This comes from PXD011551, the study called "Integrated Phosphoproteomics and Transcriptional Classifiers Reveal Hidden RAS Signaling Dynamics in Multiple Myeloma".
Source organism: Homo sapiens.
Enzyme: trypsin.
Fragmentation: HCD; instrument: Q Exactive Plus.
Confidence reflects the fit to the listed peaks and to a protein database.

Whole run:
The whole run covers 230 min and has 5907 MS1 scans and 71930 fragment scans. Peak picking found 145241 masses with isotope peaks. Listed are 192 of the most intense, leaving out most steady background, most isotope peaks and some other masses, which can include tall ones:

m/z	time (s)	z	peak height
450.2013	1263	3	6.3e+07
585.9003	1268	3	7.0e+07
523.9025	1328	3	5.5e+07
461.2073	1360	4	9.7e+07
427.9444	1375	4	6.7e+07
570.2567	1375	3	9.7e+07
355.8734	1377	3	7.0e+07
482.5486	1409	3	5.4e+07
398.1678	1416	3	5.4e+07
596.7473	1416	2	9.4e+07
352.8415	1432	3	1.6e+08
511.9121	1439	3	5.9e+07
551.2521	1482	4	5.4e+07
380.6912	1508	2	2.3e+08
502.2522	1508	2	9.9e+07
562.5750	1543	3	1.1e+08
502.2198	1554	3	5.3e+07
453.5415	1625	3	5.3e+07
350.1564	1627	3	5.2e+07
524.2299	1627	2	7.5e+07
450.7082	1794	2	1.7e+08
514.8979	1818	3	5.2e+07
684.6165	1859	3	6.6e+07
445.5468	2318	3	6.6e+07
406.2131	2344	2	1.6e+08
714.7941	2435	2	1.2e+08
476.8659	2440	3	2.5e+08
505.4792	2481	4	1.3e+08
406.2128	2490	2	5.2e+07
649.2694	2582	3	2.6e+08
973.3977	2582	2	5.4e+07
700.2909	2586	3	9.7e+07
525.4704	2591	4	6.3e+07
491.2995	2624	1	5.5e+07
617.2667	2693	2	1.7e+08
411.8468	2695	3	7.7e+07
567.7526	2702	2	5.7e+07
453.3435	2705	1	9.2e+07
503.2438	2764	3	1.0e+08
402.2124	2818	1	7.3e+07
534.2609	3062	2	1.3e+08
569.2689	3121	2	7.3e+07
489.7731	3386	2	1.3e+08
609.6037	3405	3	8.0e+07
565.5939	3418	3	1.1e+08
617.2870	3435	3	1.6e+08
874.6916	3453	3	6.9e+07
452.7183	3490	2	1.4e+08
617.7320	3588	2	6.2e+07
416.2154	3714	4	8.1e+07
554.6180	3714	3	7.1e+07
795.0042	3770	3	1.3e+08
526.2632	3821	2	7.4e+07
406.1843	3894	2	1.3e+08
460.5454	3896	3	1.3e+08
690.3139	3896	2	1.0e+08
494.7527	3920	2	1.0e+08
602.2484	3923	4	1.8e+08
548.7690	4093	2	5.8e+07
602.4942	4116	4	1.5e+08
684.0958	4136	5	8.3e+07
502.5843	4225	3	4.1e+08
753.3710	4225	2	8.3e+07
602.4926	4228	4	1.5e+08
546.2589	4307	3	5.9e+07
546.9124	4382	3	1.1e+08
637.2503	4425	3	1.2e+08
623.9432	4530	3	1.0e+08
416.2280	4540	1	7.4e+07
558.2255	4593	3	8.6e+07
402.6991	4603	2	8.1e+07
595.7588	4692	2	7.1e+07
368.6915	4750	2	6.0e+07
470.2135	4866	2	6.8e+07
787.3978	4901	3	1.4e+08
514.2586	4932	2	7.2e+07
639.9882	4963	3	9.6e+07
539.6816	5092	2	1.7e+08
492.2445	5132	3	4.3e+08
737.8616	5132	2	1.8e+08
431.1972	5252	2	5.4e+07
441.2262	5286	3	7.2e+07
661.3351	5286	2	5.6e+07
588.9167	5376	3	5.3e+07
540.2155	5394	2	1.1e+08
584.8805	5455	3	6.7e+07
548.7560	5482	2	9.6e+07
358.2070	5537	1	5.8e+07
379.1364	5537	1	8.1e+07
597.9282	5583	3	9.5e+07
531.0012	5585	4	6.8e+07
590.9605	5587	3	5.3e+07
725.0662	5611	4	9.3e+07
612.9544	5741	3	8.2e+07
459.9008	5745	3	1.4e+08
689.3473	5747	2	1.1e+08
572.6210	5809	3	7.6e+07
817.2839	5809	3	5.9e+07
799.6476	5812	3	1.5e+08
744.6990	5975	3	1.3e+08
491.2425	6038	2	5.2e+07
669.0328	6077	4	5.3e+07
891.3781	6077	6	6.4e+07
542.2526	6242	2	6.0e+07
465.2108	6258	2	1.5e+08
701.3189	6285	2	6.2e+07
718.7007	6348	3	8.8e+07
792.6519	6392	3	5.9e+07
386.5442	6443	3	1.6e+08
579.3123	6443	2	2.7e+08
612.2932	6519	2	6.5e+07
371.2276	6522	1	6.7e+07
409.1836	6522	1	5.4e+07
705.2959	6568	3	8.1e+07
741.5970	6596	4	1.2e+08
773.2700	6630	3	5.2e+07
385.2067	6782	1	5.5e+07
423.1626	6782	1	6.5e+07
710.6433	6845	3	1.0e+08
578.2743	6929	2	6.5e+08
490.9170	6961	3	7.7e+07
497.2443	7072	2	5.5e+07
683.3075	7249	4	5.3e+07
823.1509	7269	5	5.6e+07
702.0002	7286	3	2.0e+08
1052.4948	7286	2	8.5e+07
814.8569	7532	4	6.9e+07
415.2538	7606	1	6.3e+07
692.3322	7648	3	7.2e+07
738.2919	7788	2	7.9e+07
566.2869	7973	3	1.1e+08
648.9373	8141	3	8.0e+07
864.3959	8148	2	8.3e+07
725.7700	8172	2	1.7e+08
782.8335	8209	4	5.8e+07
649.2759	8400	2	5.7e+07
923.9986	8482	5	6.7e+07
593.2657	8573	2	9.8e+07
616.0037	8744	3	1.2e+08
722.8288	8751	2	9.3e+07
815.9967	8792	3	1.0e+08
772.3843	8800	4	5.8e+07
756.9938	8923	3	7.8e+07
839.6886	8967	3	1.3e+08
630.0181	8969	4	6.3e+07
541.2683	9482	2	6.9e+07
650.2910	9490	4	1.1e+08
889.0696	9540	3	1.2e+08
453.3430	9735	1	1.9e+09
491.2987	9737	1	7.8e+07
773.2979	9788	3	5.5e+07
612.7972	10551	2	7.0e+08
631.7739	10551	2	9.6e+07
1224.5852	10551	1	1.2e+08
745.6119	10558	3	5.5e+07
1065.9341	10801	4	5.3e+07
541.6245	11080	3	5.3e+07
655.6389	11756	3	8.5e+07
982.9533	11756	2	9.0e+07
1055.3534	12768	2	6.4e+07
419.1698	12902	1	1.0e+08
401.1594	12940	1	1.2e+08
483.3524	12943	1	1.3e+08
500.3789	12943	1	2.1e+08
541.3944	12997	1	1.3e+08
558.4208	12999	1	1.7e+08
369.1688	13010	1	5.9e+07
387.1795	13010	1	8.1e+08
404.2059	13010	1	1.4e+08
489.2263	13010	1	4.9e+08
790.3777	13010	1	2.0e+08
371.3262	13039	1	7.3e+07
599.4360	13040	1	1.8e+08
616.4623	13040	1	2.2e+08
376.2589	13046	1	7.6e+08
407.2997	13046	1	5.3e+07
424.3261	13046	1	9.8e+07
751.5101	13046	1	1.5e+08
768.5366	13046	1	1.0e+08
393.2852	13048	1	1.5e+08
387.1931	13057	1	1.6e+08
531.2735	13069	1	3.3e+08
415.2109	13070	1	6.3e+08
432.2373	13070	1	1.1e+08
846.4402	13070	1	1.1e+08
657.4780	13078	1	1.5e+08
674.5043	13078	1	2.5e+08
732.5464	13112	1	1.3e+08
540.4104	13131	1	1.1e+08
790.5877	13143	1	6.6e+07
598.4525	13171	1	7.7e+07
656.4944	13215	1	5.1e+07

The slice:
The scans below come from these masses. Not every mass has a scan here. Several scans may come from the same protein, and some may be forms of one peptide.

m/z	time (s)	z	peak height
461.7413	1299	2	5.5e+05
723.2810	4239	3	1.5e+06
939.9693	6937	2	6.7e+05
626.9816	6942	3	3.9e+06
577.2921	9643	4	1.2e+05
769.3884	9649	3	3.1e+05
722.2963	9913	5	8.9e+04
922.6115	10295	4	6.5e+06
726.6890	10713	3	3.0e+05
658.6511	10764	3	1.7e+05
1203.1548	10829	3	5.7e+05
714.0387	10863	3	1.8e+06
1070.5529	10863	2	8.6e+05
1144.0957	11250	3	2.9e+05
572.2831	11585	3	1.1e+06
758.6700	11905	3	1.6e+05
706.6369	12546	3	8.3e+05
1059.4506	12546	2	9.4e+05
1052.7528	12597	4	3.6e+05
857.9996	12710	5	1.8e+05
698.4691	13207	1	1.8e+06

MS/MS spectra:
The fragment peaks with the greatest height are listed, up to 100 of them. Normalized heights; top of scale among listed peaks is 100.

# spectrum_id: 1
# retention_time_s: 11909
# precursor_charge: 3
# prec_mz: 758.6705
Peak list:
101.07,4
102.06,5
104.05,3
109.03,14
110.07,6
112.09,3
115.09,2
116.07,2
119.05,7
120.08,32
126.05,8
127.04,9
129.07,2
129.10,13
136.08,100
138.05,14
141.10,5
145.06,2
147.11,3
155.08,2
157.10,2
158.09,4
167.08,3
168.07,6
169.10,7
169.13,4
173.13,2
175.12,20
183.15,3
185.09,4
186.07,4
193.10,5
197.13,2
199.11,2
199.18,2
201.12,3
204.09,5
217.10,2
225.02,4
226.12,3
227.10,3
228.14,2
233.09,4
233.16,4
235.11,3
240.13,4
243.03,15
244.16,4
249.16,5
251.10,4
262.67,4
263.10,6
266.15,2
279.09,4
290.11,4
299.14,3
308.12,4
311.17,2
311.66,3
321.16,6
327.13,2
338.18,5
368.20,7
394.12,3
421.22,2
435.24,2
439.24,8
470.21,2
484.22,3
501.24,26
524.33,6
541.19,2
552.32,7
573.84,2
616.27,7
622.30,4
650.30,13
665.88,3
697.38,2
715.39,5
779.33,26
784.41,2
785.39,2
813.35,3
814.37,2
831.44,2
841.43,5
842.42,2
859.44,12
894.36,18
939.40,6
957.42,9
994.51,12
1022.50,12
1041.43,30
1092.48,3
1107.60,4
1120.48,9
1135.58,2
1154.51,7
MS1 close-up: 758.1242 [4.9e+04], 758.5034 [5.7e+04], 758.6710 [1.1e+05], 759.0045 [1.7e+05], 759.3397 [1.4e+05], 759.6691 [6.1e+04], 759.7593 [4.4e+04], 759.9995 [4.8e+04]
Hits:
#1 RAAS[Phospho]AIYSGYIFDYDYYR (99%)
From: RNA-binding protein Raly (RALY, Q9UKM9)
Annotation: 175.12 -> y1; 338.18 -> y2; 501.24 -> y3; 616.27 -> y4; 779.33 -> y5; 894.36 -> y6; 1041.43 -> y7; 1154.51 -> y8; 228.14 -> b2; 650.30 -> b6; 957.42 -> b9; 1120.48 -> b10; 158.09 -> y1-NH3; 321.16 -> y2-NH3; 484.22 -> y3-NH3; 368.20 -> b4-H3PO4; 439.24 -> b5-H3PO4; 552.32 -> b6-H3PO4; 715.39 -> b7-H3PO4; 859.44 -> b9-H3PO4; 939.40 -> b9-H2O; 470.21 -> b9-H2O 2+; 1022.50 -> b10-H3PO4; 1135.58 -> b11-H3PO4; 622.30 -> a6; 1092.48 -> a10; 145.06 -> internal SG; 233.09 -> internal YS-H2O; 235.11 -> internal FD-CO; 251.10 -> internal YS; 263.10 -> internal FD; 279.09 -> internal DY; 290.11 -> internal YSG-H2O; 299.14 -> internal YY-CO; 308.12 -> internal YSG; 327.13 -> internal YY; 394.12 -> internal DYD; 541.19 -> internal FDYD; 112.09 -> immonium R-NH3; 120.08 -> immonium F; 136.08 -> immonium Y

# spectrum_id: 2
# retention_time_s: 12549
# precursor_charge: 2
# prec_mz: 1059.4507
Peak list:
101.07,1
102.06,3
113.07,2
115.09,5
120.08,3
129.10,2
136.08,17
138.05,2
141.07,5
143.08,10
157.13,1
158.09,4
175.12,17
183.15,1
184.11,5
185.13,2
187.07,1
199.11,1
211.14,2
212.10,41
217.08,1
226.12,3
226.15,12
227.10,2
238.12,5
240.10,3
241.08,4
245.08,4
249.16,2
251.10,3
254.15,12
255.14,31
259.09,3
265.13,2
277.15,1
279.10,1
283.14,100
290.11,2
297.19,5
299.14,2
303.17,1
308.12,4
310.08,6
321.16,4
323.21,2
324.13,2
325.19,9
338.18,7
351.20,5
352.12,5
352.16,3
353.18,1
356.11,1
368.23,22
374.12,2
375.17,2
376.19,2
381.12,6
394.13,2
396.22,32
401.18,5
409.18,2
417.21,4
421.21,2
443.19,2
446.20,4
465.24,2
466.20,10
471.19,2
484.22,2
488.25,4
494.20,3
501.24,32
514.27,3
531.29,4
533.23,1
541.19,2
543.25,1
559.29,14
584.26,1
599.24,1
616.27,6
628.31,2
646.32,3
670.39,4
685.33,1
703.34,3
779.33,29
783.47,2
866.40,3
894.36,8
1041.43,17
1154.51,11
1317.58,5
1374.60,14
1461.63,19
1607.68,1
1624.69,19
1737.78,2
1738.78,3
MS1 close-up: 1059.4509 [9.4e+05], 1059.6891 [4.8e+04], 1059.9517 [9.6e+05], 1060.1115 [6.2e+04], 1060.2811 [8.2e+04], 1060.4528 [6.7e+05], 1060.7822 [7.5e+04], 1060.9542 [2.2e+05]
Compared with scan 1, this peptide measures about 156.10 Da lighter. The peaks in common include scan 1's y1, y2, y3, y4, y5, y6, y7 and y8. Shifted by that mass: scan 1's b6 to 494.20 (b5 here).
Hits:
#1 AAS[Phospho]AIYSGYIFDYDYYR (99%)
From: RNA-binding protein Raly (RALY, Q9UKM9)
Annotation: 175.12 -> y1; 338.18 -> y2; 501.24 -> y3; 616.27 -> y4; 779.33 -> y5; 894.36 -> y6; 1041.43 -> y7; 1154.51 -> y8; 1317.58 -> y9; 1374.60 -> y10; 1461.63 -> y11; 1624.69 -> y12; 1737.78 -> y13; 143.08 -> b2; 310.08 -> b3; 381.12 -> b4; 494.20 -> b5; 158.09 -> y1-NH3; 321.16 -> y2-NH3; 484.22 -> y3-NH3; 212.10 -> b3-H3PO4; 283.14 -> b4-H3PO4; 396.22 -> b5-H3PO4; 559.29 -> b6-H3PO4; 646.32 -> b7-H3PO4; 703.34 -> b8-H3PO4; 866.40 -> b9-H3PO4; 115.09 -> a2; 466.20 -> a5; 157.13 -> internal AI-CO; 185.13 -> internal AI; 249.16 -> internal IY-CO; 251.10 -> internal YS; 277.15 -> internal IY; 279.10 -> internal DY; 290.11 -> internal YSG-H2O; 308.12 -> internal YSG; 352.12 -> internal S[Phospho]AI; 376.19 -> internal IFD; 394.13 -> internal DYD; 421.21 -> internal IYSG; 471.19 -> internal YSGY; 541.19 -> internal FDYD; 120.08 -> immonium F; 136.08 -> immonium Y; 1738.78 -> y13 13C

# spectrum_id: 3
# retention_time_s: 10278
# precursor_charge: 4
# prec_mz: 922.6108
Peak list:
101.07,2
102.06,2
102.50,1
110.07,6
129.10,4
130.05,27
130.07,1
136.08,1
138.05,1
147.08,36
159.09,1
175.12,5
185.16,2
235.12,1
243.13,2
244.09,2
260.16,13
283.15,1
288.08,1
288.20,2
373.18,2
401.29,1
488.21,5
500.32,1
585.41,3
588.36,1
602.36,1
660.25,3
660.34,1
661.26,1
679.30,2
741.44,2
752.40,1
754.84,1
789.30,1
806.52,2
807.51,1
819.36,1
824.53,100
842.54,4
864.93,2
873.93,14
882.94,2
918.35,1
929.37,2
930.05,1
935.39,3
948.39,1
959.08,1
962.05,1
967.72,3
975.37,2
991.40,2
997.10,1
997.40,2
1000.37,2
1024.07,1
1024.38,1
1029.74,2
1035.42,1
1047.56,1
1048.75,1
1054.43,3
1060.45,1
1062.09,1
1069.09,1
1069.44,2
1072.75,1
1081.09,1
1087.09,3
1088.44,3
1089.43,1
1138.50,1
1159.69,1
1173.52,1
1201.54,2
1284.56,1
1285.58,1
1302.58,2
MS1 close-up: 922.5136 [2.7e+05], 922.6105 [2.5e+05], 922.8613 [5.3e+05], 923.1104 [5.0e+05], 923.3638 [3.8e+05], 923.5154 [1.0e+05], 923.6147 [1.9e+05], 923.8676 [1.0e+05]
Hits:
#1 TRDDGDEEGLLTHS[Phospho]EEELEHS[Phospho]QDTDADDGALQ (55%)
#2 TRDDGDEEGLLTHS[Phospho]EEELEHSQDT[Phospho]DADDGALQ (30%)
#3 TRDDGDEEGLLT[Phospho]HSEEELEHS[Phospho]QDTDADDGALQ (5%)
Same sequence; the site is what is uncertain.
From: RNA-binding protein Raly (RALY, Q9UKM9)
Annotation, taking the likeliest candidate: 147.08 -> y1; 260.16 -> y2; 373.18 -> b3; 488.21 -> b4; 789.30 -> b7; 918.35 -> b8; 975.37 -> b9; 1088.44 -> b10; 1201.54 -> b11; 1302.58 -> b12; 997.40 -> b17 2+; 1000.37 -> b25 3+; 130.05 -> y1-NH3; 243.13 -> y2-NH3; 1284.56 -> b12-H2O; 754.84 -> b14-H3PO4 2+; 819.36 -> b15-H3PO4 2+; 948.39 -> b17-H3PO4 2+; 1060.45 -> a10; 244.09 -> internal DGA; 288.08 -> internal DDG; 101.07 -> immonium Q; 102.06 -> immonium E; 110.07 -> immonium H

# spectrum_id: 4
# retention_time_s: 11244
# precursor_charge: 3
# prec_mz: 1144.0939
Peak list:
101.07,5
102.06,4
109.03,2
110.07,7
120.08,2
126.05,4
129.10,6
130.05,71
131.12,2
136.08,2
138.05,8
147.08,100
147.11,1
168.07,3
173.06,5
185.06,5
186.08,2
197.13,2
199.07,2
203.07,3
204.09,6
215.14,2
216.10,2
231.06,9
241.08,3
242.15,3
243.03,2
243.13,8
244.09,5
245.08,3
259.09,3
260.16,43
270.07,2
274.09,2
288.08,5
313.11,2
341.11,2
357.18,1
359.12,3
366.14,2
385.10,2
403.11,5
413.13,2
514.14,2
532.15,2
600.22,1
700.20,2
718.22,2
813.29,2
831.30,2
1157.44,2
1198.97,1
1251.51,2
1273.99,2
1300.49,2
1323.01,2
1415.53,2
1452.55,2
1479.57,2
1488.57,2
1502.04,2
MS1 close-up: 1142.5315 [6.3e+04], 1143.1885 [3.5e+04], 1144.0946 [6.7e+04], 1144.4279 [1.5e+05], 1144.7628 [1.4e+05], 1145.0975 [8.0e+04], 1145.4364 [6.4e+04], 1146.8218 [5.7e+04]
Hits:
#1 DDGDEEGLLTHS[Phospho]EEELEHS[Phospho]QDTDADDGALQ (20%)
#2 DDGDEEGLLTHS[Phospho]EEELEHSQDT[Phospho]DADDGALQ (20%)
#3 DDGDEEGLLT[Phospho]HSEEELEHS[Phospho]QDTDADDGALQ (15%)
#4 DDGDEEGLLT[Phospho]HSEEELEHSQDT[Phospho]DADDGALQ (15%)
#5 another sequence or form (30%)
Same sequence; the site is what is uncertain.
From: RNA-binding protein Raly (RALY, Q9UKM9), if the peptide is right
Annotation, taking the likeliest candidate: 147.08 -> y1; 260.16 -> y2; 1300.49 -> y22 2+; 231.06 -> b2; 288.08 -> b3; 403.11 -> b4; 532.15 -> b5; 718.22 -> b7; 831.30 -> b8; 130.05 -> y1-NH3; 242.15 -> y2-H2O; 243.13 -> y2-NH3; 270.07 -> b3-H2O; 385.10 -> b4-H2O; 514.14 -> b5-H2O; 700.20 -> b7-H2O; 813.29 -> b8-H2O; 1251.51 -> b12-H3PO4; 1415.53 -> b25-H3PO4 2+; 203.07 -> a2; 173.06 -> internal DG; 197.13 -> internal LT-H2O; 215.14 -> internal LT; 216.10 -> internal QD-CO; 241.08 -> internal EE-H2O; 244.09 -> internal QD; 245.08 -> internal DE; 259.09 -> internal EE; 357.18 -> internal DGAL; 359.12 -> internal ADDG; 101.07 -> immonium Q; 102.06 -> immonium E; 110.07 -> immonium H

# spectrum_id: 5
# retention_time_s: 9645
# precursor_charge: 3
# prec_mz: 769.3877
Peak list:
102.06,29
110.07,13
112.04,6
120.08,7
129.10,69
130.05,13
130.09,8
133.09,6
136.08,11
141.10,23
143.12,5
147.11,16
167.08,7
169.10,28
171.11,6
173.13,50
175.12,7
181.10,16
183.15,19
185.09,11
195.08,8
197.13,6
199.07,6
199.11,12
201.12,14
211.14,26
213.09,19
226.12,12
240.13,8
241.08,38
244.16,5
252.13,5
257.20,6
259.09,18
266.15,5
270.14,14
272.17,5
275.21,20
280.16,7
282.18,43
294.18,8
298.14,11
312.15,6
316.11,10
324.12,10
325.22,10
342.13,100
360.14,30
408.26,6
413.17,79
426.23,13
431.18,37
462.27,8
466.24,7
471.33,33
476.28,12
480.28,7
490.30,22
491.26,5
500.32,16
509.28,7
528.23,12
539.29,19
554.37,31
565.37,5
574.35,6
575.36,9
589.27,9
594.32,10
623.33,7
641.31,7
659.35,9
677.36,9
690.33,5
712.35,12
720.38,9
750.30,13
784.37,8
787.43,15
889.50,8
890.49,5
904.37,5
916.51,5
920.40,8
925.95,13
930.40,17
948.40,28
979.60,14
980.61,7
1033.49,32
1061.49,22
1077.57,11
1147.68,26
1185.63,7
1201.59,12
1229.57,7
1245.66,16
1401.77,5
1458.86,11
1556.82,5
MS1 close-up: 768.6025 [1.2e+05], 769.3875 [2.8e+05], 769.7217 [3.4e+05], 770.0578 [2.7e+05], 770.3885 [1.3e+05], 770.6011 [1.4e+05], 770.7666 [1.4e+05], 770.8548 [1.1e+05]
Hits:
#1 S[Phospho]ETAPLAPTIPAPAEKT[Phospho]PVKK (80%)
#2 SET[Phospho]APLAPTIPAPAEKT[Phospho]PVKK (10%)
Same sequence; the site is what is uncertain.
From: Histone H1.3 (H1-3, P16402)
Annotation, taking the likeliest candidate: 147.11 -> y1; 275.21 -> y2; 471.33 -> y4; 1077.57 -> y9; 539.29 -> y9 2+; 1245.66 -> y11; 623.33 -> y11 2+; 750.30 -> b7; 948.40 -> b9; 1061.49 -> b10; 1229.57 -> b12; 129.10 -> y1-H2O; 130.09 -> y1-NH3; 257.20 -> y2-H2O; 554.37 -> y5-H3PO4; 979.60 -> y9-H3PO4; 490.30 -> y9-H3PO4 2+; 1147.68 -> y11-H3PO4; 574.35 -> y11-H3PO4 2+; 1458.86 -> y14-H3PO4; 199.07 -> b2-H3PO4; 930.40 -> b9-H2O; 1033.49 -> a10; 1201.59 -> a12; 240.13 -> internal APA; 252.13 -> internal TAP-H2O; 266.15 -> internal PAP; 270.14 -> internal TAP; 282.18 -> internal APL; 298.14 -> internal PAE; 325.22 -> internal PVK; 480.28 -> internal PLAPT; 102.06 -> immonium E

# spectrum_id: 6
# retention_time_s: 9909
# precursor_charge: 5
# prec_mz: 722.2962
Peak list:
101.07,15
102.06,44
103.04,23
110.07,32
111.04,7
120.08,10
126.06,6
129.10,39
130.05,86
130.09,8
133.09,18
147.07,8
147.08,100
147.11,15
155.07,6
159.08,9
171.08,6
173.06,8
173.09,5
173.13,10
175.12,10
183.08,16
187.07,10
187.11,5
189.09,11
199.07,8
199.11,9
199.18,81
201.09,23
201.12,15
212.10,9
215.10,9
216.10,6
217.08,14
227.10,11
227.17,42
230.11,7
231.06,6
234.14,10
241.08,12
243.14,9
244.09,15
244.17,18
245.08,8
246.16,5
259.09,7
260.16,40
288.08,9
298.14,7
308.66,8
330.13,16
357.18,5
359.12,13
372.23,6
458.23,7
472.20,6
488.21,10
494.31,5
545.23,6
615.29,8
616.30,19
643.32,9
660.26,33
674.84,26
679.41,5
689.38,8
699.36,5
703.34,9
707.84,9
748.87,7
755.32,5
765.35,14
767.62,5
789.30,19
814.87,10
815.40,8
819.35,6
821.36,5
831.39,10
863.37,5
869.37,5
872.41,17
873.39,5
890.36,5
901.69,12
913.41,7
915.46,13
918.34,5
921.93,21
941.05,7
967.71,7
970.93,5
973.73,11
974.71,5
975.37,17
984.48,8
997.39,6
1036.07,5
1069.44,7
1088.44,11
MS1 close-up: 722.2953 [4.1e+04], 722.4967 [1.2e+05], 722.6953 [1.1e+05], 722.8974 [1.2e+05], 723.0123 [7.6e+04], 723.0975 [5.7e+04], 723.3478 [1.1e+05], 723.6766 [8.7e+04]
Hits:
#1 TRDDGDEEGLLTHS[Phospho]EEELEHSQDTDADDGALQ (50%)
#2 TRDDGDEEGLLT[Phospho]HSEEELEHSQDTDADDGALQ (40%)
Same sequence; the site is what is uncertain.
From: RNA-binding protein Raly (RALY, Q9UKM9)
Annotation, taking the likeliest candidate: 147.08 -> y1; 260.16 -> y2; 488.21 -> b4; 545.23 -> b5; 660.26 -> b6; 789.30 -> b7; 918.34 -> b8; 975.37 -> b9; 1088.44 -> b10; 997.39 -> b17 2+; 901.69 -> b23 3+; 973.73 -> b25 3+; 130.05 -> y1-NH3; 243.14 -> y2-NH3; 863.37 -> y16-H2O 2+; 819.35 -> b15-H3PO4 2+; 1069.44 -> b19-H3PO4 2+; 244.09 -> internal DGA; 288.08 -> internal DDG; 357.18 -> internal DGAL; 359.12 -> internal ADDG; 101.07 -> immonium Q; 102.06 -> immonium E; 110.07 -> immonium H

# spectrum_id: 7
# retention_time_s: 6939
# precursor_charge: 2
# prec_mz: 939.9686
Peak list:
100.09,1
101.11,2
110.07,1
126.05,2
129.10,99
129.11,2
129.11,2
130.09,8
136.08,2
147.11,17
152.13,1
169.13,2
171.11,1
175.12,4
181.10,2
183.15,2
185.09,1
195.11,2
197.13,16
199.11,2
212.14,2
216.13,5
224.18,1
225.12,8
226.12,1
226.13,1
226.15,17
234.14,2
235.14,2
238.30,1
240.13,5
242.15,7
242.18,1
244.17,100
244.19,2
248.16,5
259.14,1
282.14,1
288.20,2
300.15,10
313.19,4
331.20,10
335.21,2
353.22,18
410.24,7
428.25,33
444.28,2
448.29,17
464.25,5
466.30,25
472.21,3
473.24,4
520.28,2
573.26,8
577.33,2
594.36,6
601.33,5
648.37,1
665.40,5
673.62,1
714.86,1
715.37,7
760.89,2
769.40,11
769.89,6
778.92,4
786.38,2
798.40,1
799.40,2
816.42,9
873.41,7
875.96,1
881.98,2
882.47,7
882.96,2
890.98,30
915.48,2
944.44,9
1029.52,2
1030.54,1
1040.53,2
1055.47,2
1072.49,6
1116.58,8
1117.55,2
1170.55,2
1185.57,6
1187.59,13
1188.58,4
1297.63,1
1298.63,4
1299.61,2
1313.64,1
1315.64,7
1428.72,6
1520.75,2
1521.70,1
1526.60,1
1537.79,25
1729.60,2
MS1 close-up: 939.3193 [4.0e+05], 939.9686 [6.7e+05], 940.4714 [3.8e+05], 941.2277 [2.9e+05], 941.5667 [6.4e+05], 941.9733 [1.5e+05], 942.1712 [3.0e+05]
Hits:
#1 [Acetyl]-S[Phospho]LKLQASNVTNKNDPK (99%)
From: RNA-binding protein Raly (RALY, Q9UKM9)
Annotation: 147.11 -> y1; 244.17 -> y2; 473.24 -> y4; 601.33 -> y5; 715.37 -> y6; 816.42 -> y7; 915.48 -> y8; 1029.52 -> y9; 1116.58 -> y10; 1187.59 -> y11; 1315.64 -> y12; 1428.72 -> y13; 714.86 -> y13 2+; 778.92 -> y14 2+; 1520.75 -> b13; 129.10 -> y1-H2O; 130.09 -> y1-NH3; 226.15 -> y2-H2O; 798.40 -> y7-H2O; 799.40 -> y7-NH3; 1170.55 -> y11-NH3; 1297.63 -> y12-H2O; 1298.63 -> y12-NH3; 225.12 -> b2-H3PO4; 353.22 -> b3-H3PO4; 466.30 -> b4-H3PO4; 594.36 -> b5-H3PO4; 665.40 -> b6-H3PO4; 1537.79 -> b14-H3PO4; 769.40 -> b14-H3PO4 2+; 890.98 -> precursor-H3PO4 2+; 242.15 -> internal LQ; 242.18 -> internal LK; 313.19 -> internal LQA; 472.21 -> internal NKND; 101.11 -> immonium K

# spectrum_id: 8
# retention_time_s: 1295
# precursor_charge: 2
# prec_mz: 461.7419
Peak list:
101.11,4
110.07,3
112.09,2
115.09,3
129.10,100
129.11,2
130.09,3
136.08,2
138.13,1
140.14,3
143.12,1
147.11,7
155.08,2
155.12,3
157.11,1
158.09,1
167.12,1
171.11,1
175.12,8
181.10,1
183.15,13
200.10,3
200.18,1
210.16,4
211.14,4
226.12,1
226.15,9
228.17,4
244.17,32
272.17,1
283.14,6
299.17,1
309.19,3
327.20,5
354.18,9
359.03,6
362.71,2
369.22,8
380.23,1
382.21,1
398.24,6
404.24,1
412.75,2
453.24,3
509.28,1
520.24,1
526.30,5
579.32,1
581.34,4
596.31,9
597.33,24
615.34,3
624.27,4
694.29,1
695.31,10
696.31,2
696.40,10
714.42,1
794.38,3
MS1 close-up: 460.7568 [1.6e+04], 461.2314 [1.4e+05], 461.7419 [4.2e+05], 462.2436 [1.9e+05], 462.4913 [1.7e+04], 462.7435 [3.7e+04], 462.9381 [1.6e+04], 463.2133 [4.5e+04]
Hits:
#1 KVAGAAT[Phospho]PK (99%)
From: Histone H1.3 (H1-3, P16402)
Annotation: 147.11 -> y1; 244.17 -> y2; 624.27 -> y6; 695.31 -> y7; 794.38 -> y8; 228.17 -> b2; 129.10 -> y1-H2O; 130.09 -> y1-NH3; 226.15 -> y2-H2O; 327.20 -> y3-H3PO4; 398.24 -> y4-H3PO4; 526.30 -> y6-H3PO4; 597.33 -> y7-H3PO4; 299.17 -> y7-H3PO4 2+; 696.40 -> y8-H3PO4; 210.16 -> b2-H2O; 211.14 -> b2-NH3; 581.34 -> b7-H3PO4; 101.11 -> a1; 200.18 -> a2; 412.75 -> precursor-H3PO4 2+; 200.10 -> internal AGA

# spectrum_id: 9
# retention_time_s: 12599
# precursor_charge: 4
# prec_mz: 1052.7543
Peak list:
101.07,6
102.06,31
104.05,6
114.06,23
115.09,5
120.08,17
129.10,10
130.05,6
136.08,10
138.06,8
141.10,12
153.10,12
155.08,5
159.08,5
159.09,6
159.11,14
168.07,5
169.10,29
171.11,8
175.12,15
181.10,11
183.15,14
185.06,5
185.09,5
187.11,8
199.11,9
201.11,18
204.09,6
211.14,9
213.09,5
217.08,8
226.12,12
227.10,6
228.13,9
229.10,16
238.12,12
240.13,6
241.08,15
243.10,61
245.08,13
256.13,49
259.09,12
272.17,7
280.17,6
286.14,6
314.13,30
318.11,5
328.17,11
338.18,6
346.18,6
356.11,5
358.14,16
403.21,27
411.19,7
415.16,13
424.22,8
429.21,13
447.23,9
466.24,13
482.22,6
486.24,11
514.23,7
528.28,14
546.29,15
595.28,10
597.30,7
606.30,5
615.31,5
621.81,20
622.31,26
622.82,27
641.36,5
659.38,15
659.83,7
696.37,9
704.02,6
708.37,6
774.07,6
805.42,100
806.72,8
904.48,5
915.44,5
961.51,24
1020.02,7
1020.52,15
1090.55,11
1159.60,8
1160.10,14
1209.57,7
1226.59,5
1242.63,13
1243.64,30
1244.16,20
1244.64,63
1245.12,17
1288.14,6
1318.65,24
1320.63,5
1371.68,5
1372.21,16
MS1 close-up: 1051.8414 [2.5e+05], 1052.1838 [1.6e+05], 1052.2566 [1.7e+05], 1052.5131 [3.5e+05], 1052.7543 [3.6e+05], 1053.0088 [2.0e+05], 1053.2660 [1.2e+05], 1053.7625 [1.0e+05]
Hits:
#1 SVPTFTVIPEGPRSPS[Phospho]PLMVVDNEEEPMEGVPLEQYR selected as M+2 (30%)
#2 SVPTFTVIPEGPRS[Phospho]PSPLMVVDNEEEPMEGVPLEQYR selected as M+2 (25%)
#3 SVPTFT[Phospho]VIPEGPRSPSPLMVVDNEEEPMEGVPLEQYR selected as M+2 (20%)
#4 SVPT[Phospho]FTVIPEGPRSPSPLMVVDNEEEPMEGVPLEQYR selected as M+2 (10%)
#5 another sequence or form (15%)
Same sequence; the site is what is uncertain.
From: INO80 complex subunit B (INO80B, Q9C086)
Annotation, taking the likeliest candidate: 175.12 -> y1; 338.18 -> y2; 466.24 -> y3; 595.28 -> y4; 708.37 -> y5; 805.42 -> y6; 403.21 -> y6 2+; 904.48 -> y7; 961.51 -> y8; 1090.55 -> y9; 1318.65 -> y11; 659.83 -> y11 2+; 187.11 -> b2; 915.44 -> b17 2+; 346.18 -> y5-NH3 2+; 1320.63 -> y23-H3PO4 2+; 169.10 -> b2-H2O; 615.31 -> b6-H2O; 159.11 -> a2; 286.14 -> internal EGV; 318.11 -> internal MEG; 358.14 -> internal EPM; 415.16 -> internal PMEG; 447.23 -> internal PTFT; 514.23 -> internal PMEGV; 546.29 -> internal PTFTV; 659.38 -> internal PTFTVI; 101.07 -> immonium Q; 102.06 -> immonium E; 104.05 -> immonium M; 120.08 -> immonium F; 136.08 -> immonium Y

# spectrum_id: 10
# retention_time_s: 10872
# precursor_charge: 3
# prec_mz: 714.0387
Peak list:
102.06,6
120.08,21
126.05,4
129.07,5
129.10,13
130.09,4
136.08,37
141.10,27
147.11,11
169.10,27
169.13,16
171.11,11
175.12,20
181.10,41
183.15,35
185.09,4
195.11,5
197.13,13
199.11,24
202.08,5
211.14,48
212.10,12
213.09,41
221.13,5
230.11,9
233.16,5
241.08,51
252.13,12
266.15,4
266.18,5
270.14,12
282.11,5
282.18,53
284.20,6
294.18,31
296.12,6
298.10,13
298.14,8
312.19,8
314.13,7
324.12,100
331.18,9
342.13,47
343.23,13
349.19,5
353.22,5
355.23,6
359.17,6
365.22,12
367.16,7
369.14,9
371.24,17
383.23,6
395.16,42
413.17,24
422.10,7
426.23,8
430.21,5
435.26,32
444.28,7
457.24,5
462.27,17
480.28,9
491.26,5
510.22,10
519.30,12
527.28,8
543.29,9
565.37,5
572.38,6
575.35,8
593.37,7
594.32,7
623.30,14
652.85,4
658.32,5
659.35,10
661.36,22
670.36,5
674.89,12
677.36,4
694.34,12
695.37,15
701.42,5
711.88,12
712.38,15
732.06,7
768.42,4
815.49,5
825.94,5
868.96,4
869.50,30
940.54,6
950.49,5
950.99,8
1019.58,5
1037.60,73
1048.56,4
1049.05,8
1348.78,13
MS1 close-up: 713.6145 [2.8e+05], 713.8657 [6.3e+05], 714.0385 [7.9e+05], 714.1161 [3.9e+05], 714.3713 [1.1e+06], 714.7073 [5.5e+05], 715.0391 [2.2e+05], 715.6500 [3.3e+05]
Hits:
#1 [Acetyl]-S[Phospho]ETAPLAPTIPAPAEKTPVK (90%)
#2 [Acetyl]-SET[Phospho]APLAPTIPAPAEKTPVK (5%)
Same sequence; the site is what is uncertain.
From: Histone H1.3 (H1-3, P16402)
Annotation, taking the likeliest candidate: 147.11 -> y1; 343.23 -> y3; 444.28 -> y4; 572.38 -> y5; 701.42 -> y6; 869.50 -> y8; 435.26 -> y8 2+; 940.54 -> y9; 1037.60 -> y10; 519.30 -> y10 2+; 1348.78 -> y13; 674.89 -> y13 2+; 815.49 -> y16 2+; 129.10 -> y1-H2O; 130.09 -> y1-NH3; 1019.58 -> y10-H2O; 241.08 -> b2-H3PO4; 342.13 -> b3-H3PO4; 422.10 -> b3-H2O; 413.17 -> b4-H3PO4; 510.22 -> b5-H3PO4; 623.30 -> b6-H3PO4; 694.34 -> b7-H3PO4; 252.13 -> internal TAP-H2O; 266.15 -> internal PAP; 270.14 -> internal TAP; 282.18 -> internal APL; 294.18 -> internal PTI-H2O; 298.14 -> internal PAE; 312.19 -> internal PTI; 353.22 -> internal APLA; 383.23 -> internal TAPL; 480.28 -> internal PLAPT; 527.28 -> internal PAEKT; 593.37 -> internal PLAPTI; 102.06 -> immonium E

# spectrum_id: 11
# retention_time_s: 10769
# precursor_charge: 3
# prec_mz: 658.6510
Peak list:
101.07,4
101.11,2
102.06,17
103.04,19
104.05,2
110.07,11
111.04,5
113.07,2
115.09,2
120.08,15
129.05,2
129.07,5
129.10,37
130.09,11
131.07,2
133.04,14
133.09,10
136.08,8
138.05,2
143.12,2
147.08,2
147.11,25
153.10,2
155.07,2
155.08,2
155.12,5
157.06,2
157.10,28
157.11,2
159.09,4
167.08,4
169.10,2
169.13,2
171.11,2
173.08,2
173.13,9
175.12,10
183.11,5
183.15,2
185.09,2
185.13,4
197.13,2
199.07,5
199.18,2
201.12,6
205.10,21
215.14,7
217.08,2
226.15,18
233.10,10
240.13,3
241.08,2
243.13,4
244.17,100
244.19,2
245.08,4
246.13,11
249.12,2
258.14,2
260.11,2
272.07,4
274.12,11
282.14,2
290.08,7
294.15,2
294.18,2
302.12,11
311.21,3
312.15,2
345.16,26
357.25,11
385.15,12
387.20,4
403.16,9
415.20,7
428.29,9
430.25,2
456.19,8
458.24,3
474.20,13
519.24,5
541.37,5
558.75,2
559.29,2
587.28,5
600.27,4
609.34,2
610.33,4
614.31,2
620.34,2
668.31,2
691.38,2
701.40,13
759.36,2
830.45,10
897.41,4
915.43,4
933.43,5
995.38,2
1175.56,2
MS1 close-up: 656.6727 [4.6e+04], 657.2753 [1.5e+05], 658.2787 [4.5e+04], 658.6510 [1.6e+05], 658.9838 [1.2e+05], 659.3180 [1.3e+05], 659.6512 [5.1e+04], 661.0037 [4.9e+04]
Hits:
#1 TMS[Phospho]IKESSSLEC[Carbamidomethyl]IAIPK (55%)
#2 TMSIKES[Phospho]SSLEC[Carbamidomethyl]IAIPK (15%)
#3 TMSIKESS[Phospho]SLEC[Carbamidomethyl]IAIPK (15%)
#4 TMSIKESSS[Phospho]LEC[Carbamidomethyl]IAIPK (10%)
Same sequence; the site is what is uncertain.
From: E3 SUMO-protein ligase ZNF451 (ZNF451, Q9Y4E5)
Annotation, taking the likeliest candidate: 147.11 -> y1; 244.17 -> y2; 357.25 -> y3; 428.29 -> y4; 541.37 -> y5; 701.40 -> y6; 830.45 -> y7; 559.29 -> y10 2+; 233.10 -> b2; 129.10 -> y1-H2O; 130.09 -> y1-NH3; 226.15 -> y2-H2O; 302.12 -> b3-H3PO4; 415.20 -> b4-H3PO4; 759.36 -> b7-H3PO4; 933.43 -> b9-H3PO4; 1175.56 -> b11-H3PO4; 205.10 -> a2; 345.16 -> internal C[Carbamidomethyl]IA; 385.15 -> internal LEC[Carbamidomethyl]-H2O; 403.16 -> internal LEC[Carbamidomethyl]; 458.24 -> internal C[Carbamidomethyl]IAI; 474.20 -> internal EC[Carbamidomethyl]IA; 101.11 -> immonium K; 102.06 -> immonium E; 104.05 -> immonium M; 133.04 -> immonium C(cam)

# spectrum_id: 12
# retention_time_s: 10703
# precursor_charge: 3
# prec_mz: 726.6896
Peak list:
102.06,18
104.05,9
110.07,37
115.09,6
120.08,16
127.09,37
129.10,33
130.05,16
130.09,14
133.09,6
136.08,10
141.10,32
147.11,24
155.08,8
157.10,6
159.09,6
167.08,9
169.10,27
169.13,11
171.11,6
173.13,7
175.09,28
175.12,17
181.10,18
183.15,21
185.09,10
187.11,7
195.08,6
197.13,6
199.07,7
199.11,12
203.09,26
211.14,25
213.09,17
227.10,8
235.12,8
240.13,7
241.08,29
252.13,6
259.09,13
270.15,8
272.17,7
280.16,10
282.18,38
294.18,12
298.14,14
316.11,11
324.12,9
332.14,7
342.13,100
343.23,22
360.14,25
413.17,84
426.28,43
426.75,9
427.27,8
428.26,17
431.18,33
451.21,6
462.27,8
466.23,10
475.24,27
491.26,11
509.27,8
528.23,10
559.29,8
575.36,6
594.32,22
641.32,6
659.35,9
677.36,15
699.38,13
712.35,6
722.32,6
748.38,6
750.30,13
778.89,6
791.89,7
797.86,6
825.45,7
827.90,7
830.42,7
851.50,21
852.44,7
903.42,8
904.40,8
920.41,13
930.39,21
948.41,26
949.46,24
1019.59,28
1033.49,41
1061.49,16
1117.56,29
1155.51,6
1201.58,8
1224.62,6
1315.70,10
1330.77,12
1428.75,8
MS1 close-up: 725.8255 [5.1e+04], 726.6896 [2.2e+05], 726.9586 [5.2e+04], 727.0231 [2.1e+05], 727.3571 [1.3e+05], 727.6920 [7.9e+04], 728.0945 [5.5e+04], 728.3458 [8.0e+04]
Hits:
#1 S[Phospho]ETAPLAPTIPAPAEKT[Phospho]PVK (75%)
#2 SET[Phospho]APLAPTIPAPAEKT[Phospho]PVK (15%)
Same sequence; the site is what is uncertain.
From: Histone H1.3 (H1-3, P16402)
Annotation, taking the likeliest candidate: 147.11 -> y1; 343.23 -> y3; 949.46 -> y8; 475.24 -> y8 2+; 1117.56 -> y10; 559.29 -> y10 2+; 1428.75 -> y13; 594.32 -> y17 3+; 750.30 -> b7; 948.41 -> b9; 1061.49 -> b10; 827.90 -> b16 2+; 129.10 -> y1-H2O; 130.09 -> y1-NH3; 426.28 -> y4-H3PO4; 851.50 -> y8-H3PO4; 466.23 -> y8-H2O 2+; 1019.59 -> y10-H3PO4; 1330.77 -> y13-H3PO4; 199.07 -> b2-H3PO4; 930.39 -> b9-H2O; 722.32 -> a7; 920.41 -> a9; 1033.49 -> a10; 240.13 -> internal APA; 252.13 -> internal TAP-H2O; 270.15 -> internal TAP; 282.18 -> internal APL; 298.14 -> internal PAE; 102.06 -> immonium E

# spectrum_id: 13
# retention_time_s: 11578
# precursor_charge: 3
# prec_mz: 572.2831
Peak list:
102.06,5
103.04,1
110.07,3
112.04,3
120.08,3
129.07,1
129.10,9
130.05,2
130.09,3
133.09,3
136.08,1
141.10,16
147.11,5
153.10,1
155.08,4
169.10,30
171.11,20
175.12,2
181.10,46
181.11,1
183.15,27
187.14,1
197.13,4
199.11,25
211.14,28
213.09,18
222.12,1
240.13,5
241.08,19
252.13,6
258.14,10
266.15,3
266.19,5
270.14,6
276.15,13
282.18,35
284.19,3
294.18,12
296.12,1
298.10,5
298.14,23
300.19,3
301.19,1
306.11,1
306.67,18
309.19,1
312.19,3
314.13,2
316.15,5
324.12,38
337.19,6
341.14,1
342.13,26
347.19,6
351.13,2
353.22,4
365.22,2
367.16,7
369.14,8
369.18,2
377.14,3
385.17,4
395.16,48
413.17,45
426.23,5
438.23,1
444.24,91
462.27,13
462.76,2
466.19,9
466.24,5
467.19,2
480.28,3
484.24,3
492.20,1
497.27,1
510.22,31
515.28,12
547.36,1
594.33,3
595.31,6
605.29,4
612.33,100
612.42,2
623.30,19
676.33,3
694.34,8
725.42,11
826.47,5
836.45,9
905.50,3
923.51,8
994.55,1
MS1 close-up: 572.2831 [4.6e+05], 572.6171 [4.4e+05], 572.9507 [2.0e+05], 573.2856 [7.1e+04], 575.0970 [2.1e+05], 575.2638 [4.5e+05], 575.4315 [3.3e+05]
Compared with scan 10, the neutral mass is about 425.27 Da lighter. Recurring here: that scan's y1. Moved by the same mass, divided by the ion's charge: scan 10's y6 to 276.15 (y2 here), y8 to 444.24 (y4 here), y9 to 515.28 (y5 here), y10 to 612.33 (y6 here), y10 2+ to 306.67 (y6 2+ here).
Hits:
#1 [Acetyl]-SET[Phospho]APLAPTIPAPAEK (60%)
#2 [Acetyl]-S[Phospho]ETAPLAPTIPAPAEK (40%)
Same sequence; the site is what is uncertain.
From: Histone H1.3 (H1-3, P16402)
Annotation, taking the likeliest candidate: 147.11 -> y1; 276.15 -> y2; 347.19 -> y3; 444.24 -> y4; 515.28 -> y5; 258.14 -> y5 2+; 612.33 -> y6; 306.67 -> y6 2+; 725.42 -> y7; 826.47 -> y8; 923.51 -> y9; 462.27 -> y9 2+; 994.55 -> y10; 130.05 -> b1; 129.10 -> y1-H2O; 130.09 -> y1-NH3; 426.23 -> y4-H2O; 497.27 -> y5-H2O; 594.33 -> y6-H2O; 595.31 -> y6-NH3; 905.50 -> y9-H2O; 241.08 -> b2-H2O; 342.13 -> b3-H3PO4; 413.17 -> b4-H3PO4; 510.22 -> b5-H3PO4; 623.30 -> b6-H3PO4; 694.34 -> b7-H3PO4; 102.06 -> a1; 141.10 -> internal AP-CO; 169.10 -> internal AP; 171.11 -> internal PT-CO; 181.10 -> internal PT-H2O; 183.15 -> internal PL-CO; 199.11 -> internal PT; 211.14 -> internal PL; 240.13 -> internal APA; 252.13 -> internal APT-H2O; 266.15 -> internal PAP; 270.14 -> internal APT; 282.18 -> internal APL; 294.18 -> internal PTI-H2O; 298.14 -> internal PAE; 312.19 -> internal PTI; 337.19 -> internal PAPA; 353.22 -> internal APLA; 369.18 -> internal APAE; 480.28 -> internal PLAPT

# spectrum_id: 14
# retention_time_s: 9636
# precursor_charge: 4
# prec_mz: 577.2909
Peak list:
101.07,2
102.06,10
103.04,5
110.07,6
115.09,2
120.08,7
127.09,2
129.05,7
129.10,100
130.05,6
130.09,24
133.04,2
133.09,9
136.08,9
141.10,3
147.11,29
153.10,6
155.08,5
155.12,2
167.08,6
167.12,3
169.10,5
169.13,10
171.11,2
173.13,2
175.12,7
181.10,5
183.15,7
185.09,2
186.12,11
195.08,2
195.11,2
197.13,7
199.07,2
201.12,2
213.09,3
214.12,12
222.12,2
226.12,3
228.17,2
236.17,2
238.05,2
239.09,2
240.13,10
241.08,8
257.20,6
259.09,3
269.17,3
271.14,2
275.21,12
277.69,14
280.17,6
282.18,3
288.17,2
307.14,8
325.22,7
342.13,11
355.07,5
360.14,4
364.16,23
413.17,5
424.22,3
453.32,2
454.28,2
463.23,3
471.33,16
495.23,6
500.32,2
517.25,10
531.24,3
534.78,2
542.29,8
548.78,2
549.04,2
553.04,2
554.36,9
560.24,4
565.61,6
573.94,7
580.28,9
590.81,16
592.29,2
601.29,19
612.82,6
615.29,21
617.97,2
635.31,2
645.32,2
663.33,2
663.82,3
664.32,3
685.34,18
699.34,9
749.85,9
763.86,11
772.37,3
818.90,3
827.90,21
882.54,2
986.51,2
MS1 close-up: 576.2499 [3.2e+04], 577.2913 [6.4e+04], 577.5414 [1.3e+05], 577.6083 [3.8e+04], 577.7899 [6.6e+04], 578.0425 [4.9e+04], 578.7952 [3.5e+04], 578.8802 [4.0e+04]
Hits:
#1 SETAPLAPT[Phospho]IPAPAEKT[Phospho]PVKK (50%)
#2 S[Phospho]ETAPLAPTIPAPAEKT[Phospho]PVKK (30%)
#3 SET[Phospho]APLAPTIPAPAEKT[Phospho]PVKK (10%)
Same sequence; the site is what is uncertain.
From: Histone H1.3 (H1-3, P16402)
Annotation, taking the likeliest candidate: 147.11 -> y1; 275.21 -> y2; 471.33 -> y4; 236.17 -> y4 2+; 818.90 -> y14 2+; 827.90 -> b16 2+; 129.10 -> y1-H2O; 130.09 -> y1-NH3; 257.20 -> y2-H2O; 453.32 -> y4-H2O; 554.36 -> y5-H3PO4; 635.31 -> y5-NH3; 277.69 -> y5-H3PO4 2+; 882.54 -> y8-H3PO4; 986.51 -> y18-NH3 2+; 199.07 -> b2-H2O; 102.06 -> immonium E

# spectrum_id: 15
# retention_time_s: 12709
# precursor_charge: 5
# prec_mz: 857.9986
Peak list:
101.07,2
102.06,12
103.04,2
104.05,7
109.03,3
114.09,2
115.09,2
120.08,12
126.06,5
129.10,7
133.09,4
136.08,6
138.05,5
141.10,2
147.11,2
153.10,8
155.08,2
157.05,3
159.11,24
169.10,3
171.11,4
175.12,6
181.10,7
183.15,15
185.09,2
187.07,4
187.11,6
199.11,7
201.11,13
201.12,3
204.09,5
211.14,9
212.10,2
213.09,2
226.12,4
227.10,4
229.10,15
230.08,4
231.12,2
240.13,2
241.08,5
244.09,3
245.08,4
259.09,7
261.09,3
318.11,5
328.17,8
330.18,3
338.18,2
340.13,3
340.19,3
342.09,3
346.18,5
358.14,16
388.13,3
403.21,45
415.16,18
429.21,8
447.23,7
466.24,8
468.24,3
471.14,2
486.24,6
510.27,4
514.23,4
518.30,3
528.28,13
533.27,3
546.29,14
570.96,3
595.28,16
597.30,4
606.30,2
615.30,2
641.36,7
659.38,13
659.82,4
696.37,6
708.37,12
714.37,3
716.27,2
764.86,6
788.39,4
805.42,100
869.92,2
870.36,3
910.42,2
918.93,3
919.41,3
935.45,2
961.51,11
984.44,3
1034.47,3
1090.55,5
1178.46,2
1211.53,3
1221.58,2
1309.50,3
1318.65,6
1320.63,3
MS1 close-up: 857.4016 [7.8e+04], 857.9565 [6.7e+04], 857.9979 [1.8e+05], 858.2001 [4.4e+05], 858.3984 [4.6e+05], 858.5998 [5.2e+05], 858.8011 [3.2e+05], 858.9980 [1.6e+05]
Hits:
#1 SVPTFTVIPEGPRS[Phospho]PS[Phospho]PLMVVDNEEEPMEGVPLEQYR (25%)
#2 SVPT[Phospho]FTVIPEGPRSPS[Phospho]PLMVVDNEEEPMEGVPLEQYR (15%)
#3 SVPTFT[Phospho]VIPEGPRSPS[Phospho]PLMVVDNEEEPMEGVPLEQYR (15%)
#4 SVPT[Phospho]FTVIPEGPRS[Phospho]PSPLMVVDNEEEPMEGVPLEQYR (15%)
#5 another sequence or form (30%)
Same sequence; the site is what is uncertain.
From: INO80 complex subunit B (INO80B, Q9C086), if the peptide is right
Annotation, taking the likeliest candidate: 175.12 -> y1; 338.18 -> y2; 466.24 -> y3; 595.28 -> y4; 708.37 -> y5; 805.42 -> y6; 403.21 -> y6 2+; 961.51 -> y8; 1090.55 -> y9; 1221.58 -> y10; 1318.65 -> y11; 659.82 -> y11 2+; 910.42 -> y15 2+; 187.11 -> b2; 346.18 -> y5-NH3 2+; 788.39 -> y6-NH3; 1320.63 -> y23-H3PO4 2+; 169.10 -> b2-H2O; 714.37 -> b7-H2O; 159.11 -> a2; 155.08 -> internal GP; 171.11 -> internal PT-CO; 181.10 -> internal PT-H2O; 183.15 -> internal IP-CO; 187.07 -> internal EG; 199.11 -> internal PT; 201.11 -> internal PM-CO; 201.12 -> internal TV; 211.14 -> internal IP; 227.10 -> internal PE; 229.10 -> internal PM; 230.08 -> internal DN; 231.12 -> internal MV; 241.08 -> internal EE-H2O; 244.09 -> internal NE; 259.09 -> internal EE; 261.09 -> internal ME; 318.11 -> internal MEG; 340.13 -> internal EPM-H2O; 340.19 -> internal IPE; 358.14 -> internal EPM; 388.13 -> internal EEE; 415.16 -> internal PMEG; 447.23 -> internal PTFT; 468.24 -> internal PLEQ; 514.23 -> internal PMEGV; 546.29 -> internal PTFTV; 659.38 -> internal PTFTVI; 101.07 -> immonium Q; 102.06 -> immonium E; 104.05 -> immonium M; 120.08 -> immonium F; 136.08 -> immonium Y

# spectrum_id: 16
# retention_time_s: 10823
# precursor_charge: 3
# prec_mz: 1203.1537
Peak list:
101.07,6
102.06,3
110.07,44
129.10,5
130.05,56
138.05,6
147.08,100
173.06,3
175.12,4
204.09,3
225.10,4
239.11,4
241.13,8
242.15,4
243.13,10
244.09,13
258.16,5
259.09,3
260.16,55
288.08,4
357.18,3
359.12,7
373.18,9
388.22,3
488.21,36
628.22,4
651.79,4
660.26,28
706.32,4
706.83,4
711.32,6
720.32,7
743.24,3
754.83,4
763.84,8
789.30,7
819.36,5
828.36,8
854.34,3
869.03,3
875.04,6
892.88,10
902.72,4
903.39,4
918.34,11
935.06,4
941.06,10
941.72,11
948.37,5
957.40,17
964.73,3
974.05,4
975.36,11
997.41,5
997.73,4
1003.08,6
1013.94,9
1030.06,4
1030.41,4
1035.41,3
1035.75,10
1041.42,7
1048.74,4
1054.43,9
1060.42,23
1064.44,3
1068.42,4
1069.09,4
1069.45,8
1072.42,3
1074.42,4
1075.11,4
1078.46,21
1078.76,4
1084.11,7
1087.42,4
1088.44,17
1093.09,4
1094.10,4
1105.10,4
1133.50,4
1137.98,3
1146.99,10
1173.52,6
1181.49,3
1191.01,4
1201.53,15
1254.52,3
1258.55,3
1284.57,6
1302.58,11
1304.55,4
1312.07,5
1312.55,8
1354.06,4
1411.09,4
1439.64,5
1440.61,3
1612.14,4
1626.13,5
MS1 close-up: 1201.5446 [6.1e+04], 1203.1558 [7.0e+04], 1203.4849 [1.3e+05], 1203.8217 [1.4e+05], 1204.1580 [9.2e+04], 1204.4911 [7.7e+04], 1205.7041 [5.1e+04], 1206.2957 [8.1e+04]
Hits:
#1 TRDDGDEEGLLTHSEEELEHSQDT[Phospho]DADDGALQ (65%)
#2 TRDDGDEEGLLTHSEEELEHS[Phospho]QDTDADDGALQ (35%)
Same sequence; the site is what is uncertain.
From: RNA-binding protein Raly (RALY, Q9UKM9)
Annotation, taking the likeliest candidate: 147.08 -> y1; 260.16 -> y2; 388.22 -> y4; 258.16 -> b2; 373.18 -> b3; 488.21 -> b4; 660.26 -> b6; 789.30 -> b7; 918.34 -> b8; 975.36 -> b9; 1088.44 -> b10; 1201.53 -> b11; 1302.58 -> b12; 651.79 -> b12 2+; 1439.64 -> b13; 720.32 -> b13 2+; 763.84 -> b14 2+; 828.36 -> b15 2+; 892.88 -> b16 2+; 957.40 -> b17 2+; 1013.94 -> b18 2+; 1078.46 -> b19 2+; 1146.99 -> b20 2+; 1254.52 -> b22 2+; 1312.07 -> b23 2+; 130.05 -> y1-NH3; 242.15 -> y2-H2O; 243.13 -> y2-NH3; 241.13 -> b2-NH3; 1284.57 -> b12-H2O; 711.32 -> b13-H2O 2+; 754.83 -> b14-H2O 2+; 819.36 -> b15-H2O 2+; 1069.45 -> b19-H2O 2+; 1137.98 -> b20-H2O 2+; 1181.49 -> b21-H2O 2+; 1411.09 -> b25-H3PO4 2+; 173.06 -> internal DG; 225.10 -> internal HS; 239.11 -> internal TH; 244.09 -> internal QD; 259.09 -> internal EE; 288.08 -> internal DDG; 357.18 -> internal DGAL; 359.12 -> internal ADDG; 101.07 -> immonium Q; 102.06 -> immonium E; 110.07 -> immonium H

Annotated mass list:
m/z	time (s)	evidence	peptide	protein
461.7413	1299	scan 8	KVAGAAT[Phospho]PK	H1-3
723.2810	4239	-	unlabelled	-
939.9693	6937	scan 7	[Acetyl]-S[Phospho]LKLQASNVTNKNDPK	RALY
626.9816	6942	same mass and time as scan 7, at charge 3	[Acetyl]-S[Phospho]LKLQASNVTNKNDPK	RALY
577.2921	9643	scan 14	SETAPLAPT[Phospho]IPAPAEKT[Phospho]PVKK (site uncertain)	H1-3
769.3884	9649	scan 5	S[Phospho]ETAPLAPTIPAPAEKT[Phospho]PVKK (site uncertain)	H1-3
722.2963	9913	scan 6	TRDDGDEEGLLTHS[Phospho]EEELEHSQDTDADDGALQ (site uncertain)	RALY
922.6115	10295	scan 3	TRDDGDEEGLLTHS[Phospho]EEELEHS[Phospho]QDTDADDGALQ (site uncertain)	RALY
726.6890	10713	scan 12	S[Phospho]ETAPLAPTIPAPAEKT[Phospho]PVK (site uncertain)	H1-3
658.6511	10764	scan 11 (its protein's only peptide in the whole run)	TMS[Phospho]IKESSSLEC[Carbamidomethyl]IAIPK (site uncertain)	ZNF451 (rests on one peptide)
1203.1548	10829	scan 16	TRDDGDEEGLLTHSEEELEHSQDT[Phospho]DADDGALQ (site uncertain)	RALY
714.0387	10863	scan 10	[Acetyl]-S[Phospho]ETAPLAPTIPAPAEKTPVK (site uncertain)	H1-3
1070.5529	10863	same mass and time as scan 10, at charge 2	[Acetyl]-S[Phospho]ETAPLAPTIPAPAEKTPVK (site uncertain)	H1-3
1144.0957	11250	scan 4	DDGDEEGLLTHS[Phospho]EEELEHS[Phospho]QDTDADDGALQ (only a guess)	RALY, if the peptide is right
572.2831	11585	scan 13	[Acetyl]-SET[Phospho]APLAPTIPAPAEK (site uncertain)	H1-3
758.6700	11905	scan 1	RAAS[Phospho]AIYSGYIFDYDYYR	RALY
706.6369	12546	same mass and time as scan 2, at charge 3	AAS[Phospho]AIYSGYIFDYDYYR	RALY
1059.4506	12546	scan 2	AAS[Phospho]AIYSGYIFDYDYYR	RALY
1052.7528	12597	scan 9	SVPTFTVIPEGPRSPS[Phospho]PLMVVDNEEEPMEGVPLEQYR selected as M+2 (site uncertain)	INO80B
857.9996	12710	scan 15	SVPTFTVIPEGPRS[Phospho]PS[Phospho]PLMVVDNEEEPMEGVPLEQYR (only a guess)	INO80B, if the peptide is right
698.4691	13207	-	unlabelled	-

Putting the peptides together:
- Scans 1, 2, 3, 6, 7 and 16: 4 peptides of RNA-binding protein Raly (RALY, Q9UKM9). These scans cover residues 2-17, 103-120 and 275-306 of its 306 residues. Scan 4 may belong here too.
- Scans 5, 8, 10, 12, 13 and 14: 4 peptides of Histone H1.3 (H1-3, P16402). These scans cover residues 2-22 and 141-149 of its 221 residues.